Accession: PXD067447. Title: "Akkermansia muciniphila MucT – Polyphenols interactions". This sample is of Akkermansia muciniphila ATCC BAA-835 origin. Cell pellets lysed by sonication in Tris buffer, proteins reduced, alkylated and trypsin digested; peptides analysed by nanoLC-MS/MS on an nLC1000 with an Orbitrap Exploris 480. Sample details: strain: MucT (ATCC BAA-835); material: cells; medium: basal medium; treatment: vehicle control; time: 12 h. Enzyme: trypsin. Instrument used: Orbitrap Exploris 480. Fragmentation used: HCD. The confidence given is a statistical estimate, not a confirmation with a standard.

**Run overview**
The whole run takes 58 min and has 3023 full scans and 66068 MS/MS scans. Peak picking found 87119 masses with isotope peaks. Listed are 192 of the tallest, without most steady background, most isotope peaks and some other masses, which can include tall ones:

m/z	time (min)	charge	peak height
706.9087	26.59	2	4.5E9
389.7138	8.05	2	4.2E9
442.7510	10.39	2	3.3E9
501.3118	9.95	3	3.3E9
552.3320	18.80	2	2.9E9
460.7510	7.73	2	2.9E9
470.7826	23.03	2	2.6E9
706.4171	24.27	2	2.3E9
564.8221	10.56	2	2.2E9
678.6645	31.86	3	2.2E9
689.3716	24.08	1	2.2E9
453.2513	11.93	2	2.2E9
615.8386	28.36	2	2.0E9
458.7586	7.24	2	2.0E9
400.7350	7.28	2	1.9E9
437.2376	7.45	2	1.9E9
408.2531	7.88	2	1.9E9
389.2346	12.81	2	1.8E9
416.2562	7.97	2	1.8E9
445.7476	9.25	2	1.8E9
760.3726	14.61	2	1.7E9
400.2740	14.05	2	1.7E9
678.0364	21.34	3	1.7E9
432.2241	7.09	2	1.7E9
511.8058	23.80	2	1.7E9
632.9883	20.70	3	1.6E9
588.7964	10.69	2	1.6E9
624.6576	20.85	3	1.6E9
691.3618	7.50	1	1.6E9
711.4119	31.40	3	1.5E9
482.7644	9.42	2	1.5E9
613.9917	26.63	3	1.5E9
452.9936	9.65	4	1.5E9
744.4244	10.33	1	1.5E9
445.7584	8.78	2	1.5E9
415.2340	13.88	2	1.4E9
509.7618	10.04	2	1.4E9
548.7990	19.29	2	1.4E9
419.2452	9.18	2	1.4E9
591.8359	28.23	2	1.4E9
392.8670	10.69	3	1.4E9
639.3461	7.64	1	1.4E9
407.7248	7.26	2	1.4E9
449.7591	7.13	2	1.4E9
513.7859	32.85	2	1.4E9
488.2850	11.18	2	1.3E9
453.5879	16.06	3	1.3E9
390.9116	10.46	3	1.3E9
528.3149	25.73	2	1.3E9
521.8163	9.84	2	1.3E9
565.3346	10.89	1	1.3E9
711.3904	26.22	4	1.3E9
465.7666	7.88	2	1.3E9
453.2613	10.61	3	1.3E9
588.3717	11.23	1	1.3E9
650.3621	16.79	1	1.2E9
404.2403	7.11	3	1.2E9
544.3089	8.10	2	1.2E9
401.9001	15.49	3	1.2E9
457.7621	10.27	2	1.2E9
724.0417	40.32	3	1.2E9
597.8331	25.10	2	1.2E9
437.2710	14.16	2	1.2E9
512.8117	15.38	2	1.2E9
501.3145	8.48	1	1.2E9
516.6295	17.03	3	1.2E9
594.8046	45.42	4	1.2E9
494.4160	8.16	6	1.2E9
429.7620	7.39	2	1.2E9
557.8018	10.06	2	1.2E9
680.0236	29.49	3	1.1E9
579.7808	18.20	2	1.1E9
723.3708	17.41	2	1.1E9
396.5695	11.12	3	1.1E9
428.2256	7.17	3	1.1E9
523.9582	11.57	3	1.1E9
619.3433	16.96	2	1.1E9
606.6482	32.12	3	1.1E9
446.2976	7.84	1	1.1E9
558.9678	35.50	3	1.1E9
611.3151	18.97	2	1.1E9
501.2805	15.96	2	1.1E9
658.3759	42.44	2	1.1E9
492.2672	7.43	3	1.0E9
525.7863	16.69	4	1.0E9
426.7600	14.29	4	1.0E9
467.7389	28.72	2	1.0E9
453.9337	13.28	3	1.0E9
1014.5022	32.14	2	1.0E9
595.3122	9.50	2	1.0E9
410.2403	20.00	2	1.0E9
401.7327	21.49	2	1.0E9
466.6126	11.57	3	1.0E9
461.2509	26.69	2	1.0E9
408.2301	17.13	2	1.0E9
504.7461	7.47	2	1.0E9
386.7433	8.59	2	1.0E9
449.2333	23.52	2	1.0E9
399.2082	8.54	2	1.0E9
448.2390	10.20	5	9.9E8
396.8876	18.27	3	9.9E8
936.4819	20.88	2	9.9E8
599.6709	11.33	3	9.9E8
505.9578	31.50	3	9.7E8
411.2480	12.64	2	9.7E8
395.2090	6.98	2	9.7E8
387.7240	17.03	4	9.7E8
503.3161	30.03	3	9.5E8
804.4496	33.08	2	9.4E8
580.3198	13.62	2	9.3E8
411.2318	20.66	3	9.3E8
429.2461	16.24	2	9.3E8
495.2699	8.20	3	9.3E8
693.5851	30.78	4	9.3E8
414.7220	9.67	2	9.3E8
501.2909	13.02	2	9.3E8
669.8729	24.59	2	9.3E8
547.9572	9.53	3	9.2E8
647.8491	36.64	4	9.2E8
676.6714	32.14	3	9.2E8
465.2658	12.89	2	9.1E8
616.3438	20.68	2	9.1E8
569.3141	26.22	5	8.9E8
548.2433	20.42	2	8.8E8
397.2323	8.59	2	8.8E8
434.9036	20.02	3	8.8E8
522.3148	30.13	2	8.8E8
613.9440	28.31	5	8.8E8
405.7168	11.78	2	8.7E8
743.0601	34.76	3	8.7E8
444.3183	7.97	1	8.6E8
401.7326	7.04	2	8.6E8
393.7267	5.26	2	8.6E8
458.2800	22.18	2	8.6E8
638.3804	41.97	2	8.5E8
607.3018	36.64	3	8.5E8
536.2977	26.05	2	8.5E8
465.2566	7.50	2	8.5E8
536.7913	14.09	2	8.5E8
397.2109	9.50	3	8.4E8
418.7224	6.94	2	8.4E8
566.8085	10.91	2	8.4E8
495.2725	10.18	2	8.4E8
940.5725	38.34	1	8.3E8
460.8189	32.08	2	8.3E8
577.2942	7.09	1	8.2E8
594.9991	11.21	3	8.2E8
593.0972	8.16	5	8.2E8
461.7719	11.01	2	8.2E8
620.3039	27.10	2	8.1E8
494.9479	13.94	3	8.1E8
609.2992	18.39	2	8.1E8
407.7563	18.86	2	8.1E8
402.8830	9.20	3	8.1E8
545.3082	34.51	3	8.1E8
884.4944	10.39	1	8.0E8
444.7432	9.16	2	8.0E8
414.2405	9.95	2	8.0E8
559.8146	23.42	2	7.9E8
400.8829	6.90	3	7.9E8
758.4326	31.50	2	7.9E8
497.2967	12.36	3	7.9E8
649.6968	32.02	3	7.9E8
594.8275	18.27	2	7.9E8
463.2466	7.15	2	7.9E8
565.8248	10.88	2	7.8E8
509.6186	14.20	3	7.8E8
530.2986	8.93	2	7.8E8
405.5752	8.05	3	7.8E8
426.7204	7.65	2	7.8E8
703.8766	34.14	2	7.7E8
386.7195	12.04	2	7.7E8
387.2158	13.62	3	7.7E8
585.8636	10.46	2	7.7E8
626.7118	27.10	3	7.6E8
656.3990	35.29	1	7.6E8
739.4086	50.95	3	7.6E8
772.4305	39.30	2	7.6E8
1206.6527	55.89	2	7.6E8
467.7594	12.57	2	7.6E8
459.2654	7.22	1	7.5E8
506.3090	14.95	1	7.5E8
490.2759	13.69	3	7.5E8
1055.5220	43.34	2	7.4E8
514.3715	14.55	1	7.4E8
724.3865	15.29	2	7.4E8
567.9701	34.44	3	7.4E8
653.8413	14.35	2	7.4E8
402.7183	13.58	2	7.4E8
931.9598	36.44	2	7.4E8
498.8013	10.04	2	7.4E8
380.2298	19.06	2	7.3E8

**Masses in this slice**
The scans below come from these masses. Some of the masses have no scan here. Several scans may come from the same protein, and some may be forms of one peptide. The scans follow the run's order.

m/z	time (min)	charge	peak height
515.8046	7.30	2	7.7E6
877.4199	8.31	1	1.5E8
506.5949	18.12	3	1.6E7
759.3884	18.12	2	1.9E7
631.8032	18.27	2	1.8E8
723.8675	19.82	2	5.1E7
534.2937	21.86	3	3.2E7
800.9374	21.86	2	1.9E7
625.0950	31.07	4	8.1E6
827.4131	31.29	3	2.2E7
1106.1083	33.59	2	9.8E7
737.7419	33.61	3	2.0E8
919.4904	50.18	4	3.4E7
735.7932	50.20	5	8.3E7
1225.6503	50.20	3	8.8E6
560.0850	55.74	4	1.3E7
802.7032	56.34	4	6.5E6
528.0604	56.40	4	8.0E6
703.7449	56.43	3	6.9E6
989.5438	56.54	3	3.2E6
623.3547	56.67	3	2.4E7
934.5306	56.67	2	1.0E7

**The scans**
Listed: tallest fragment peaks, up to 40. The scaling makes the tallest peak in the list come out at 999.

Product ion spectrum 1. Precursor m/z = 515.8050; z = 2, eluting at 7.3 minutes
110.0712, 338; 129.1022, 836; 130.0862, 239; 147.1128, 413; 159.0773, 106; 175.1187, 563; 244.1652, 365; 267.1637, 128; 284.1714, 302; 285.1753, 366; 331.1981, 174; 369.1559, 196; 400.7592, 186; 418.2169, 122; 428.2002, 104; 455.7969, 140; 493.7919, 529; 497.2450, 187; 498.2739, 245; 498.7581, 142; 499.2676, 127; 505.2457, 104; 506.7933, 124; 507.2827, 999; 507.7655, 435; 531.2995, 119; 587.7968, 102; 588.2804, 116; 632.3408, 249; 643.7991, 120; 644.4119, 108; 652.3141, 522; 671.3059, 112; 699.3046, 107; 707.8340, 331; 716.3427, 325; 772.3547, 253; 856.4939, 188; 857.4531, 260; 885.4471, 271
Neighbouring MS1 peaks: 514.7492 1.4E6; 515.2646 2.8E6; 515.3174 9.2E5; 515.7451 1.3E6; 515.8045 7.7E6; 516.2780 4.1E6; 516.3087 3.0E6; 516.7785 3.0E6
Top hit: TERLVKER (confidence 0.50)
Protein: DNA-directed RNA polymerase subunit beta (rpoB, B2UQY2), if the peptide is right
Annotated peaks: prec-NH3(2+) = 507.28; y1 = 175.12; b7 = 856.49; y6(2+) = 400.76; prec-H2O(2+) = 506.79; y5 = 644.41

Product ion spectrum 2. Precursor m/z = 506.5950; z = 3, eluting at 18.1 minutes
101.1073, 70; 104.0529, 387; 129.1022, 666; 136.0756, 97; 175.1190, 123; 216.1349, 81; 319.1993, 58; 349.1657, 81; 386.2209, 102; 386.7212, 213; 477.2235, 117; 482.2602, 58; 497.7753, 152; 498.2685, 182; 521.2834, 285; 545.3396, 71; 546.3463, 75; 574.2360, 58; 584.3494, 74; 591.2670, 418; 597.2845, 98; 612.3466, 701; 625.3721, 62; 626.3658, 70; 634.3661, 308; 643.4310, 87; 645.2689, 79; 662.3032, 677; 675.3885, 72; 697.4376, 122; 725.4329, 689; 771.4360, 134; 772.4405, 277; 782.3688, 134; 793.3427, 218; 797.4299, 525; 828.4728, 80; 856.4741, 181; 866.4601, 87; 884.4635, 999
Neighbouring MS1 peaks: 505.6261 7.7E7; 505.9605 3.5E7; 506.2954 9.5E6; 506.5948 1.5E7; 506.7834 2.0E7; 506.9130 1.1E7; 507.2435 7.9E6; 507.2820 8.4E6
Top hit: VRAVGELMANQC(pam)R (confidence 0.90)
Protein: DNA-directed RNA polymerase subunit beta (rpoB, B2UQY2)
Annotated peaks: b6 = 612.35; b7 = 725.43; y5 = 662.30; y4 = 591.27; imm. M = 104.05; b10(2+) = 521.28; y6 = 793.34; b8 = 856.47; y1 = 175.12; a7 = 697.44; y3 = 477.22; y2 = 349.17; a8 = 828.47; a6 = 584.35; y4-NH3 = 574.24

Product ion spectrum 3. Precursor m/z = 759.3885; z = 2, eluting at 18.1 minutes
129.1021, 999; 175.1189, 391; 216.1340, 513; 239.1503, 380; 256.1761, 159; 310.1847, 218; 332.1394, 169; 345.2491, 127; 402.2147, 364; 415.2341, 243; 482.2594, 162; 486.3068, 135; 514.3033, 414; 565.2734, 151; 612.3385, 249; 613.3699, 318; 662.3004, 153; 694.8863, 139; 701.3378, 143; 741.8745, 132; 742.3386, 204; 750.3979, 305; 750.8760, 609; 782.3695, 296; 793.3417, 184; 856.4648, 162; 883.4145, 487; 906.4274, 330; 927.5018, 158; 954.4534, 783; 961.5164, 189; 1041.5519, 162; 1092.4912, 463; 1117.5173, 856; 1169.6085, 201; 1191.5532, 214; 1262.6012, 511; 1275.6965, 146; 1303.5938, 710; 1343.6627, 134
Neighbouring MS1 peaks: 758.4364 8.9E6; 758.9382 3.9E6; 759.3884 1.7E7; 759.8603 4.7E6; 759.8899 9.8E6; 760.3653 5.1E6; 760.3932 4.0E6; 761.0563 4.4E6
Same neutral mass as scan 2, in a different charge state and at about the same time. Shared peaks include scan 2's b6, b8, y1, y5 and y6.
Top hit: VRAVGELMANQC(pam)R (confidence 0.90)
Protein: DNA-directed RNA polymerase subunit beta (rpoB, B2UQY2)
Annotated peaks: prec-NH3(2+) = 750.88; y11 = 1262.60; y9 = 1092.49; y1 = 175.12; b2-NH3 = 239.15; y7 = 906.43; b6 = 612.34; b3-NH3 = 310.18; y10 = 1191.55; b11 = 1169.61; y6 = 793.34; y2-NH3 = 332.14; b10 = 1041.55; b8 = 856.46; b2 = 256.18; b9 = 927.50; y5 = 662.30; y12-NH3(2+) = 701.34; b12 = 1343.66

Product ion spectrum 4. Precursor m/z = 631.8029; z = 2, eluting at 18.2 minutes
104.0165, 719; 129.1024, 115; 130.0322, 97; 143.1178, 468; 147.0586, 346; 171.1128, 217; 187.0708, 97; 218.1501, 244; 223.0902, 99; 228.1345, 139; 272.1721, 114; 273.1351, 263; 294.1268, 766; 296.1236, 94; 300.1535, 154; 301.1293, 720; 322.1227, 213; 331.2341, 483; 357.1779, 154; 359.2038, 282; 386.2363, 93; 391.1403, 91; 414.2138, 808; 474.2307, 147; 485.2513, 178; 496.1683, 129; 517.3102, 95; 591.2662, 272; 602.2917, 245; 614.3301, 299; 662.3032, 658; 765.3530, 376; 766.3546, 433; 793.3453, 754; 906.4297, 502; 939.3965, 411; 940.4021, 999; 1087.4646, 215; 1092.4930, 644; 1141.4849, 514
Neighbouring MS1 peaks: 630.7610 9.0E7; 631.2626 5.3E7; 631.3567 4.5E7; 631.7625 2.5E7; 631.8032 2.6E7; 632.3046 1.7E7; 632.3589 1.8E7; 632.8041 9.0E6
Compared with scan 3, the neutral mass is about 255.17 Da lighter. Recurring here: scan 3's y5, y6, y7 and y9.
Top hit: AVGELMANQC(pam)R (confidence 0.70)
Protein: DNA-directed RNA polymerase subunit beta (rpoB, B2UQY2), if the peptide is right
Annotated peaks: y6 = 793.35; y5 = 662.30; y9 = 1092.49; y7 = 906.43; a2 = 143.12; y4 = 591.27; b2 = 171.11; int GEL = 300.15; b4 = 357.18; b3 = 228.13

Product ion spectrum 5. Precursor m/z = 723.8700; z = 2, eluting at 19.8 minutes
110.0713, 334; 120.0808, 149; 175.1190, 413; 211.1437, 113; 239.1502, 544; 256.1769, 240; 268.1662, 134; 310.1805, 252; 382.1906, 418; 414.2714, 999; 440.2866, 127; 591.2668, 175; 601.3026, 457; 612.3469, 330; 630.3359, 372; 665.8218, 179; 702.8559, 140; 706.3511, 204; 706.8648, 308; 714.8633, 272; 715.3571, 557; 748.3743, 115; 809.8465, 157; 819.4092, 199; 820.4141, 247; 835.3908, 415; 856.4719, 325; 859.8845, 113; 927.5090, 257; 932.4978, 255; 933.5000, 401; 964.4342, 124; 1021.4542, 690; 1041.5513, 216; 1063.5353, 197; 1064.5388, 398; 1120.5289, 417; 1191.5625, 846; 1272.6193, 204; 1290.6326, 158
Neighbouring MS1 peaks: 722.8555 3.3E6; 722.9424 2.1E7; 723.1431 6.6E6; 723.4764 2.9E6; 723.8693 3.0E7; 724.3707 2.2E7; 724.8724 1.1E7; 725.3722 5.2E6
Against scan 3, this peptide measures about 71.04 Da lighter. Recurring here: that scan's b2, b6, b8, b9, b10 and y1. Shifted by that mass: that scan's b12 to 1272.62, y5 to 591.27, y7 to 835.39, y9 to 1021.45, y10 to 1120.53.
Top hit: VRAVGELMANQCR (confidence 0.99)
Protein: DNA-directed RNA polymerase subunit beta (rpoB, B2UQY2)
Annotated peaks: y11 = 1191.56; y9 = 1021.45; prec-NH3(2+) = 715.36; b2-NH3 = 239.15; y10 = 1120.53; y7 = 835.39; y1 = 175.12; b6 = 612.35; b8 = 856.47; prec-H2O(2+) = 714.86; b9 = 927.51; b2 = 256.18; b10 = 1041.55; b12 = 1272.62; y12-NH3(2+) = 665.82; y5 = 591.27; y8 = 964.43

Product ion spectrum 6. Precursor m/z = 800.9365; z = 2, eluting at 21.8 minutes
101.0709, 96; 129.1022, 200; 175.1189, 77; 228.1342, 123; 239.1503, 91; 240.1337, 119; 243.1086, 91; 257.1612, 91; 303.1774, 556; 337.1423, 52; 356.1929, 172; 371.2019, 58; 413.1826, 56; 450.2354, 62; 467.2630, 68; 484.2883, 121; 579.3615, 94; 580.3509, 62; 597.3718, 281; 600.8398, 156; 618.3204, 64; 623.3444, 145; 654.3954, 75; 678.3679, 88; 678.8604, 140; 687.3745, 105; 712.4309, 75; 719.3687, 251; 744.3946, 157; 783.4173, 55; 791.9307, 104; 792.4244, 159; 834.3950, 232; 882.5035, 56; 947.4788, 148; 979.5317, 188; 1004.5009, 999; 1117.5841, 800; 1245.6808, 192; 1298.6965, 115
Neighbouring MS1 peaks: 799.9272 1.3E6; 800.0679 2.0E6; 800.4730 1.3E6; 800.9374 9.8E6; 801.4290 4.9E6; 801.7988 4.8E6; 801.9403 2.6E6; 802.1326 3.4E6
Top hit: INQKLGLDTSLDQR (confidence 0.99)
Protein: DNA-directed RNA polymerase subunit beta (rpoB, B2UQY2)
Annotated peaks: y9 = 1004.50; y10 = 1117.58; y2 = 303.18; b5 = 597.37; y6 = 719.37; y7 = 834.40; y11 = 1245.68; b3 = 356.19; prec-NH3(2+) = 792.42; y13(2+) = 744.39; y8 = 947.48; y11(2+) = 623.34; y12-NH3(2+) = 678.86; b2 = 228.13; b4 = 484.29; b12 = 1298.70; y12(2+) = 687.37; prec-H2O(2+) = 791.93; imm. Q = 101.07; b5-H2O = 579.36; int QK = 257.16; int NQ = 243.11; y12-H2O(2+) = 678.37; y1 = 175.12; b6 = 654.40; b4-NH3 = 467.26; y5 = 618.32; b5-NH3 = 580.35; int NQK = 371.20; b8 = 882.50

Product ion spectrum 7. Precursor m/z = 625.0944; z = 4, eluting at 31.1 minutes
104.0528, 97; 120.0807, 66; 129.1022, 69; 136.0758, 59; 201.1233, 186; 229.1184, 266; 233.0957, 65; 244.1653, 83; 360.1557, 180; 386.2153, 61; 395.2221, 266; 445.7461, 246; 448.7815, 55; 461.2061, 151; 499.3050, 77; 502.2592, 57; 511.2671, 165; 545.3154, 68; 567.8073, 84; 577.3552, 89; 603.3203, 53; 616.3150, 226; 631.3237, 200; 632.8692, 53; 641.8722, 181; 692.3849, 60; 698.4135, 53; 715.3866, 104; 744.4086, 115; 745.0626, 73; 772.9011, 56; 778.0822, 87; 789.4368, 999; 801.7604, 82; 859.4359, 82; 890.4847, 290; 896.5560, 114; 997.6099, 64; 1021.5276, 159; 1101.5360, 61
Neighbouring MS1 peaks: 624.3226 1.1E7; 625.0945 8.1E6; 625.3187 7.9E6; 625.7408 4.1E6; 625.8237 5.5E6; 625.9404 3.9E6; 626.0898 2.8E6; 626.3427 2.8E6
Top hit: ERMTLIDQNIEGVTPSKLINPK isolated at M+1 (confidence 0.90)
Protein: DNA-directed RNA polymerase subunit beta (rpoB, B2UQY2)
Annotated peaks: b5 = 631.32; y12(2+) = 641.87; b6 = 744.41; y8 = 896.56; imm. M = 104.05; y11(2+) = 577.36; y2 = 244.17; b7 = 859.44; y9(2+) = 499.31; y1-H2O = 129.10; y9 = 997.61; b9 = 1101.54; y8(2+) = 448.78; y13(2+) = 698.41; y12-H2O(2+) = 632.87

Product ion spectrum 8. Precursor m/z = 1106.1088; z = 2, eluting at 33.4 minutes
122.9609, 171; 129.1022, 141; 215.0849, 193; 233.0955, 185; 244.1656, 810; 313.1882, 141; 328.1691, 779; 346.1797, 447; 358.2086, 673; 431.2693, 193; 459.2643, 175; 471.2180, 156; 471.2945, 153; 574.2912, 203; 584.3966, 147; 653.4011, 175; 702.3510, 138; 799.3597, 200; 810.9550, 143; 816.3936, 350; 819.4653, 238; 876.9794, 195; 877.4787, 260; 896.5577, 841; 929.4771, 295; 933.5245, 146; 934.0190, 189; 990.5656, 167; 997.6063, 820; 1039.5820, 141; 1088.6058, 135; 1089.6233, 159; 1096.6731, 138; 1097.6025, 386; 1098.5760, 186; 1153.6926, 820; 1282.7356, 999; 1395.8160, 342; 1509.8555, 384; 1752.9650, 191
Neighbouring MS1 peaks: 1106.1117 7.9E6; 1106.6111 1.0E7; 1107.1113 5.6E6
Top hit: MTLIDQNIEGVTPSKLINPK (confidence 0.99)
Protein: DNA-directed RNA polymerase subunit beta (rpoB, B2UQY2)
Annotated peaks: y12 = 1282.74; y8 = 896.56; y11 = 1153.69; y9 = 997.61; y2 = 244.17; b3-H2O = 328.17; y3 = 358.21; b3 = 346.18; prec-NH3(2+) = 1097.60; y14 = 1509.86; b7 = 816.39; y13 = 1395.82; b8 = 929.48; y16(2+) M+1 = 877.48; y15(2+) = 819.47; b5 = 574.29; b7-NH3 = 799.36; y16(2+) = 876.98; b2-H2O = 215.08; a4 = 431.27; y16 = 1752.97; y17(2+) M+1 = 934.02; b2 = 233.10; int PSKLIN = 653.40; b4 = 459.26; int IDQN = 471.22; y4 = 471.29; y17(2+) = 933.52; y15-NH3(2+) = 810.96; y1-H2O = 129.10; int PSK = 313.19; y10 = 1096.67; b6 = 702.35

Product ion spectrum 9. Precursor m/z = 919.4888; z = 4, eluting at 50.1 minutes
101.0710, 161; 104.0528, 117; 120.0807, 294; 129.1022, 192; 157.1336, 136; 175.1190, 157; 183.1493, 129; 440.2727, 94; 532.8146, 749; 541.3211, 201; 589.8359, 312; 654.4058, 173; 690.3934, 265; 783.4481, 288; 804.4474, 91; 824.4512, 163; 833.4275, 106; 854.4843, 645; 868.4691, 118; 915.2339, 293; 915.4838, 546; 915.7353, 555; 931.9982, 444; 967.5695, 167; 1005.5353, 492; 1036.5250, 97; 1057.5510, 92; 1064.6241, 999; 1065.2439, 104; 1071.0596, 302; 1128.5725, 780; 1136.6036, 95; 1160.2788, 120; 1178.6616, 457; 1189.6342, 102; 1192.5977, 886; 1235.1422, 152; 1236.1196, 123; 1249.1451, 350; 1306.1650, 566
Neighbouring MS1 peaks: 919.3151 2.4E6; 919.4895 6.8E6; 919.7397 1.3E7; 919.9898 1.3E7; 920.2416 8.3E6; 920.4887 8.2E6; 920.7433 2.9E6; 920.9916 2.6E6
Top hit: ALSAVVRDFFGRSQLSQFMDQINPLAELTHKR (confidence 0.90)
Protein: DNA-directed RNA polymerase subunit beta (rpoB, B2UQY2)
Annotated peaks: y9 = 1064.62; b21(2+) = 1192.60; b20(2+) = 1128.57; y9(2+) = 532.81; y7 = 854.48; b23(2+) = 1306.17; prec-NH3(4+) M+2 = 915.74; prec-NH3(4+) M+1 = 915.48; b18(2+) = 1005.54; y10 = 1178.66; b17(2+) = 932.00; b22(2+) = 1249.15; y10(2+) = 589.84; b19(2+) = 1071.06; imm. F = 120.08; prec-NH3(4+) = 915.23; y6 = 783.45; y4 = 541.32; y5 = 654.41; y8 = 967.57; b15(2+) = 824.45; imm. Q = 101.07; y1 = 175.12; a2 = 157.13; imm. M = 104.05; y3 = 440.27

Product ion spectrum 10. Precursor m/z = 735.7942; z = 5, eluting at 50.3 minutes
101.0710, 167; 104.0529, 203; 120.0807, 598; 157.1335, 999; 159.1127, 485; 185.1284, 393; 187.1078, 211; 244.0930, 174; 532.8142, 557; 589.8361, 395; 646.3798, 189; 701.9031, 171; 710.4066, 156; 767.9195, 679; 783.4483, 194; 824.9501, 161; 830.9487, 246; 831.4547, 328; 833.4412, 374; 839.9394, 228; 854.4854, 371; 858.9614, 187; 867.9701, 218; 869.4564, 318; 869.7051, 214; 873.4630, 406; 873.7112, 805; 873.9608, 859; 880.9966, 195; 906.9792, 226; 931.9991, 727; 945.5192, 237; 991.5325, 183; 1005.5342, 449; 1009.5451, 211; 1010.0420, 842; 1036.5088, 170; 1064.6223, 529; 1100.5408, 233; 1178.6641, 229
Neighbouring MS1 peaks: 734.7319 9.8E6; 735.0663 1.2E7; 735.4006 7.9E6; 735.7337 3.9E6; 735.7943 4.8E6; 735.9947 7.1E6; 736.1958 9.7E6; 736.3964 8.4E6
Same neutral mass as scan 9, in a different charge state and at about the same time. The peaks in common include that scan's b17(2+), b18(2+), y6, y7, y9, y9(2+), y10 and y10(2+).
Top hit: ALSAVVRDFFGRSQLSQFMDQINPLAELTHKR (confidence 0.90)
Protein: DNA-directed RNA polymerase subunit beta (rpoB, B2UQY2)
Annotated peaks: a2 = 157.13; b17(2+) = 932.00; imm. F = 120.08; y9(2+) = 532.81; y9 = 1064.62; b18(2+) = 1005.53; y10(2+) = 589.84; b2 = 185.13; y14(2+) = 833.44; y7 = 854.49; y10 = 1178.66; y15(2+) = 906.98; b16(2+) = 867.97; imm. M = 104.05; y6 = 783.45; y11(2+) = 646.38; b16-H2O(2+) = 858.96; int DQ = 244.09; imm. Q = 101.07; y12(2+) = 710.41

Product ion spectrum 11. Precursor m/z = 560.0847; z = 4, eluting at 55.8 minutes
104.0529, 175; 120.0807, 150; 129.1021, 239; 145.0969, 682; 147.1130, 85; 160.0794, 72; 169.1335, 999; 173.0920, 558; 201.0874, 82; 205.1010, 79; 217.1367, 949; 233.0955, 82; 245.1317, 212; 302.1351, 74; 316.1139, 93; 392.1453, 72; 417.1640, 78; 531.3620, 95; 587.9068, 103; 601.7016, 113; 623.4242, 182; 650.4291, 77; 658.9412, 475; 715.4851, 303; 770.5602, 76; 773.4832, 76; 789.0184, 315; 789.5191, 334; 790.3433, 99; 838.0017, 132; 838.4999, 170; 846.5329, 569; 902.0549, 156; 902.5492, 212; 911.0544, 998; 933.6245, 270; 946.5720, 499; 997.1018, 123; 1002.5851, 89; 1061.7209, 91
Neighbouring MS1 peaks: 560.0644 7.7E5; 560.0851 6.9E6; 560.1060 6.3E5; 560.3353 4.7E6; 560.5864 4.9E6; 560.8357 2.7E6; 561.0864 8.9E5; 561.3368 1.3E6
Top hit: LMTAEDFLAALKYLLRLKK (confidence 0.99)
Protein: DNA-directed RNA polymerase subunit beta (rpoB, B2UQY2)
Annotated peaks: y15(2+) = 911.05; a2 = 217.14; int TA-CO = 145.10; y14(2+) = 846.53; int TA = 173.09; y16(2+) = 946.57; y11(2+) = 658.94; y13(2+) M+1 = 789.52; y13(2+) = 789.02; y12(2+) = 715.49; y7 = 933.62; y1-H2O = 129.10; y15-NH3(2+) = 902.55; b2 = 245.13; y10(2+) = 623.42; imm. M = 104.05; y15-H2O(2+) = 902.05; imm. F = 120.08; y17(2+) = 997.10; y9(2+) = 587.91; b7-H2O = 790.34; y8(2+) = 531.36; int AED = 316.11; y8 = 1061.72; y1 = 147.11; int MT = 233.10; int AE = 201.09; int MT-CO = 205.10; int TAED = 417.16; y11-NH3(2+) = 650.43; y6 = 770.56; int TAE = 302.14; int EDF = 392.15

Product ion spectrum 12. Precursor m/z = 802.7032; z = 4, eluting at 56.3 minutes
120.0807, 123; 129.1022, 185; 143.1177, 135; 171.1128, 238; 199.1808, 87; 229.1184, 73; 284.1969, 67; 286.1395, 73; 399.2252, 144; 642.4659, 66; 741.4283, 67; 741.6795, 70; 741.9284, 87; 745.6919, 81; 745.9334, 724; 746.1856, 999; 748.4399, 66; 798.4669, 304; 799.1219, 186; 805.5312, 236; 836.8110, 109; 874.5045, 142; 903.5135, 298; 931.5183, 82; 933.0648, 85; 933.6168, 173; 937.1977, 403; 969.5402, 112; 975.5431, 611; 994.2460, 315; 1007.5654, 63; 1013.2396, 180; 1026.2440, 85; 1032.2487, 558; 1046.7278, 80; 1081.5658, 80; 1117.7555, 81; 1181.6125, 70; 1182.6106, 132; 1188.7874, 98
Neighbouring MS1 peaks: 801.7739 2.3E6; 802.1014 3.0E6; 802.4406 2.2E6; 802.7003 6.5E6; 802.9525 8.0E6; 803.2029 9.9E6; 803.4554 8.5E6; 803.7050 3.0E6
Top hit: LGLDTSLDQRLMTAEDFLAALKYLLRLK (confidence 0.99)
Protein: DNA-directed RNA polymerase subunit beta (rpoB, B2UQY2)
Annotated peaks: y25(3+) = 975.54; y27(3+) = 1032.25; y24(3+) = 937.20; y20(3+) = 798.47; y23(3+) = 903.51; b2 = 171.11; y6 = 805.53; y1-H2O = 129.10; y26(3+) = 1013.24; y7 = 933.62; b4 = 399.23; y22(3+) = 874.50; a2 = 143.12; imm. F = 120.08; y21(3+) = 836.81; y10 = 1188.79; y16(2+) = 933.06; b25(3+) = 931.52; y9 = 1117.76; y8 = 1046.73; b10-H2O = 1081.57; int LD = 229.12; int GLD = 286.14; b3 = 284.20; y5 = 642.47

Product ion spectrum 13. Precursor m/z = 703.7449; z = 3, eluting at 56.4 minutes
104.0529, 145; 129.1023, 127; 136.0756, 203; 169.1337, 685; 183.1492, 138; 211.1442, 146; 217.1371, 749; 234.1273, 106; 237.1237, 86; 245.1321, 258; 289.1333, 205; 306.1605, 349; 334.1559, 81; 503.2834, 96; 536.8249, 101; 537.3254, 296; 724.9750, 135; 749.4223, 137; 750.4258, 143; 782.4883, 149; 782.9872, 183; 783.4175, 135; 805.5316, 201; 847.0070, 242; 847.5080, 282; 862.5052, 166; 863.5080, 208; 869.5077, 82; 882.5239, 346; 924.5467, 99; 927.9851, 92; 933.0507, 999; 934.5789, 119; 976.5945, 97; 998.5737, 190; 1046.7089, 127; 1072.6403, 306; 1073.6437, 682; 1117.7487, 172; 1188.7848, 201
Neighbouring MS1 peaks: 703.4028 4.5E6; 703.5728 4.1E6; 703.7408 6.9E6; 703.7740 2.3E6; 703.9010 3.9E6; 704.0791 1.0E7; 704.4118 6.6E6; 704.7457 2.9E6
Relative to scan 11, the neutral mass is about 128.10 Da lighter. Shared peaks include scan 11's b2. Moved by the same mass, divided by the ion's charge: that scan's y7 to 805.53 (y6 here), y13(2+) to 724.98 (y12(2+) here), y14(2+) to 782.49 (y13(2+) here), y15(2+) to 847.01 (y14(2+) here), y16(2+) to 882.52 (y15(2+) here).
Top hit: LMTAEDFLAALKYLLRLK (confidence 0.99)
Protein: DNA-directed RNA polymerase subunit beta (rpoB, B2UQY2)
Annotated peaks: y16(2+) = 933.05; a2 = 217.14; y15(2+) = 882.52; y14(2+) M+1 = 847.51; b2 = 245.13; y14(2+) = 847.01; imm. Y = 136.08; y6 = 805.53; y10 = 1188.78; y17(2+) = 998.57; y13(2+) M+1 = 782.99; y9 = 1117.75; y13(2+) = 782.49; imm. M = 104.05; y12(2+) = 724.98; y8 = 1046.71; y1-H2O = 129.10

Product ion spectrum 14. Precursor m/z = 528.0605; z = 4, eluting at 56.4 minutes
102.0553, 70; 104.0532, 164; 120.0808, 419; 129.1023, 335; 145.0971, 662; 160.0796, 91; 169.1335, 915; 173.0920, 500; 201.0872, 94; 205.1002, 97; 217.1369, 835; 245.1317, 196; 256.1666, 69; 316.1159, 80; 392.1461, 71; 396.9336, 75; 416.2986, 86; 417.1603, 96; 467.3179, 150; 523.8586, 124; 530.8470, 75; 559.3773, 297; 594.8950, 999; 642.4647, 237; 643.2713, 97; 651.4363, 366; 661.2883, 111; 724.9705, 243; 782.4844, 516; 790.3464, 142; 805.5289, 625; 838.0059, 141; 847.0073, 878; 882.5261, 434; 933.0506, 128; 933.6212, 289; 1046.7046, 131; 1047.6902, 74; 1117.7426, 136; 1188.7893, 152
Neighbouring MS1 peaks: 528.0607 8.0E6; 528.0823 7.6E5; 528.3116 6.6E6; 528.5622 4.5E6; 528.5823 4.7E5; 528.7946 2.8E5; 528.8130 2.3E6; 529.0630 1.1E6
The same neutral mass as scan 13, at another charge and at about the same time. Recurring here: scan 13's y8, y9, y10, y12(2+), y13(2+), y14(2+), y15(2+) and y16(2+).
Top hit: LMTAEDFLAALKYLLRLK (confidence 0.99)
Protein: DNA-directed RNA polymerase subunit beta (rpoB, B2UQY2)
Annotated peaks: y10(2+) = 594.90; y14(2+) = 847.01; a2 = 217.14; int TA-CO = 145.10; y6 = 805.53; y13(2+) = 782.48; int TA = 173.09; y15(2+) = 882.53; imm. F = 120.08; y11(2+) = 651.44; y1-H2O = 129.10; y9(2+) = 559.38; y7 = 933.62; y12(2+) = 724.97; y5 = 642.46; b2 = 245.13; imm. M = 104.05; y10 = 1188.79; y7(2+) = 467.32; b7-H2O = 790.35; y14-H2O(2+) = 838.01; y9 = 1117.74; y8 = 1046.70; y16(2+) = 933.05; y8(2+) = 523.86; b6 = 661.29; b6-H2O = 643.27; int TAED = 417.16; int AE = 201.09; y3 = 416.30; int AED = 316.12; y10(3+) = 396.93; int EDF = 392.15; imm. E = 102.06; int LAA = 256.17

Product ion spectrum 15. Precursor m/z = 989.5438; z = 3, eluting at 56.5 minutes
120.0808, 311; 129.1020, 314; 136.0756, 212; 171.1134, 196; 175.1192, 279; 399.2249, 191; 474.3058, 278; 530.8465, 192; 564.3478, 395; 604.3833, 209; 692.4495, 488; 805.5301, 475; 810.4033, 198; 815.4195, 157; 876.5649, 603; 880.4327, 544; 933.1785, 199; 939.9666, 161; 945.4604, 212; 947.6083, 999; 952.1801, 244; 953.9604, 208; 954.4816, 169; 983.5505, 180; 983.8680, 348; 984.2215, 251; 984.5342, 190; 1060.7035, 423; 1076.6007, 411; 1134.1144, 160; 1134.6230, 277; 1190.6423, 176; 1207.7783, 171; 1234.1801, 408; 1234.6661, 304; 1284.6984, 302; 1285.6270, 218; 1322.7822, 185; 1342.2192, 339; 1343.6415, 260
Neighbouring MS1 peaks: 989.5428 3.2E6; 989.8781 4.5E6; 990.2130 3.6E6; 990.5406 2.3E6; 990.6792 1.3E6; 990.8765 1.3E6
Against scan 12, this peptide measures about 241.17 Da lighter. Recurring here: scan 12's b2 and b4. Shifted by that mass: that scan's y6 to 564.35 (y4 here), y7 to 692.45 (y5 here), y9 to 876.56 (y7 here), y10 to 947.61 (y8 here).
Top hit: LGLDTSLDQRLMTAEDFLAALKYLLR (confidence 0.99)
Protein: DNA-directed RNA polymerase subunit beta (rpoB, B2UQY2)
Annotated peaks: y8 = 947.61; y7 = 876.56; b16(2+) = 880.43; y5 = 692.45; y6 = 805.53; y9 = 1060.70; y18(2+) = 1076.60; y21(2+) = 1234.18; y4 = 564.35; prec-NH3(3+) = 983.87; y23(2+) = 1342.22; imm. F = 120.08; y22(2+) = 1284.70; y1 = 175.12; y8(2+) = 474.31; y19(2+) M+1 = 1134.62; b17-NH3(2+) = 945.46; imm. Y = 136.08; y10(2+) = 604.38; b17(2+) = 953.96; b2 = 171.11; y9(2+) = 530.85; b4 = 399.22; y11 = 1322.78; prec-H2O(3+) = 983.55; y20(2+) = 1190.64; y10 = 1207.78; y19(2+) = 1134.11; b8 = 815.42

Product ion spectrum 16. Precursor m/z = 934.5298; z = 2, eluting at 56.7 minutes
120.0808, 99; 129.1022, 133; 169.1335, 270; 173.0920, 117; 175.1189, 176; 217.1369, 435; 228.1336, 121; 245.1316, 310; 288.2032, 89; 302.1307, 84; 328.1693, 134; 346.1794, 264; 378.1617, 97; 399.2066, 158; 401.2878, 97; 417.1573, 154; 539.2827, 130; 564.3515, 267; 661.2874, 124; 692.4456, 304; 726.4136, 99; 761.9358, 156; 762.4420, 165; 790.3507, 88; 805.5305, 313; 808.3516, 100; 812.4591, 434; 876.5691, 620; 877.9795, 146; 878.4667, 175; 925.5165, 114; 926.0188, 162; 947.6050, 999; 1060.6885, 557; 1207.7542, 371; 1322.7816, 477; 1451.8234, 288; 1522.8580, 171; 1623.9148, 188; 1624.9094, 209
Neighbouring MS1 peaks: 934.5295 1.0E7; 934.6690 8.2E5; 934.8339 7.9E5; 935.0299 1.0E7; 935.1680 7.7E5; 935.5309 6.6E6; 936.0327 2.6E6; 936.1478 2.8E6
Compared with scan 13, the neutral mass is about 241.17 Da lighter. The peaks in common include that scan's b2. Moved by the same mass, divided by the ion's charge: scan 13's y6 to 564.35 (y4 here), y8 to 805.53 (y6 here), y9 to 876.57 (y7 here), y10 to 947.61 (y8 here), y14(2+) to 726.41 (y12(2+) here).
Top hit: LMTAEDFLAALKYLLR (confidence 0.90)
Protein: DNA-directed RNA polymerase subunit beta (rpoB, B2UQY2)
Annotated peaks: y8 = 947.61; y7 = 876.57; y9 = 1060.69; y11 = 1322.78; a2 = 217.14; y14(2+) = 812.46; y10 = 1207.75; y6 = 805.53; b2 = 245.13; y5 = 692.45; y12 = 1451.82; y4 = 564.35; b3 = 346.18; y14 M+1 = 1624.91; y14 = 1623.91; y1 = 175.12; y13 = 1522.86; y13(2+) M+1 = 762.44; prec-H2O(2+) M+1 = 926.02; b4-H2O = 399.21; y13(2+) = 761.94; y15(2+) = 877.98; b3-H2O = 328.17; b6 = 661.29; int TA = 173.09; prec-H2O(2+) = 925.52; b7 = 808.35; imm. F = 120.08; y12(2+) = 726.41; y3 = 401.29; y2 = 288.20; b7-H2O = 790.35

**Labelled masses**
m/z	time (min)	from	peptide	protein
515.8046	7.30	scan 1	TERLVKER (uncertain)	rpoB, if the peptide is right
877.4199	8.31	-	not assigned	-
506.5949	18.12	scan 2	VRAVGELMANQC(pam)R	rpoB
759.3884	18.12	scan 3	VRAVGELMANQC(pam)R	rpoB
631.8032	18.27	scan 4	AVGELMANQC(pam)R (uncertain)	rpoB, if the peptide is right
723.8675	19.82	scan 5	VRAVGELMANQCR	rpoB
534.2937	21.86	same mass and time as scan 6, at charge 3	INQKLGLDTSLDQR	rpoB
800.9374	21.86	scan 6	INQKLGLDTSLDQR	rpoB
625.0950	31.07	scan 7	ERMTLIDQNIEGVTPSKLINPK isolated at M+1	rpoB
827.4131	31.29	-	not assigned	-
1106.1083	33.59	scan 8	MTLIDQNIEGVTPSKLINPK	rpoB
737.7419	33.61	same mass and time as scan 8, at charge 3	MTLIDQNIEGVTPSKLINPK	rpoB
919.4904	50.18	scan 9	ALSAVVRDFFGRSQLSQFMDQINPLAELTHKR	rpoB
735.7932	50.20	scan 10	ALSAVVRDFFGRSQLSQFMDQINPLAELTHKR	rpoB
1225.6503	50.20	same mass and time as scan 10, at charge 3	ALSAVVRDFFGRSQLSQFMDQINPLAELTHKR	rpoB
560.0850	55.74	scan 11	LMTAEDFLAALKYLLRLKK	rpoB
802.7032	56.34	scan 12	LGLDTSLDQRLMTAEDFLAALKYLLRLK	rpoB
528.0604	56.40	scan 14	LMTAEDFLAALKYLLRLK	rpoB
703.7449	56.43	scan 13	LMTAEDFLAALKYLLRLK	rpoB
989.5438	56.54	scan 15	LGLDTSLDQRLMTAEDFLAALKYLLR	rpoB
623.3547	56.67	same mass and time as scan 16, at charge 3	LMTAEDFLAALKYLLR	rpoB
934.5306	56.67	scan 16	LMTAEDFLAALKYLLR	rpoB

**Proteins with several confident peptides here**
- Scans 2, 3, 5, 6, 7, 8, 9, 10, 11, 12, 13, 14, 15 and 16: 10 peptides of DNA-directed RNA polymerase subunit beta (rpoB, B2UQY2). These scans cover residues 337-369, 385-397 and 409-462 of its 1312 residues. Scans 1 and 4 may belong here too.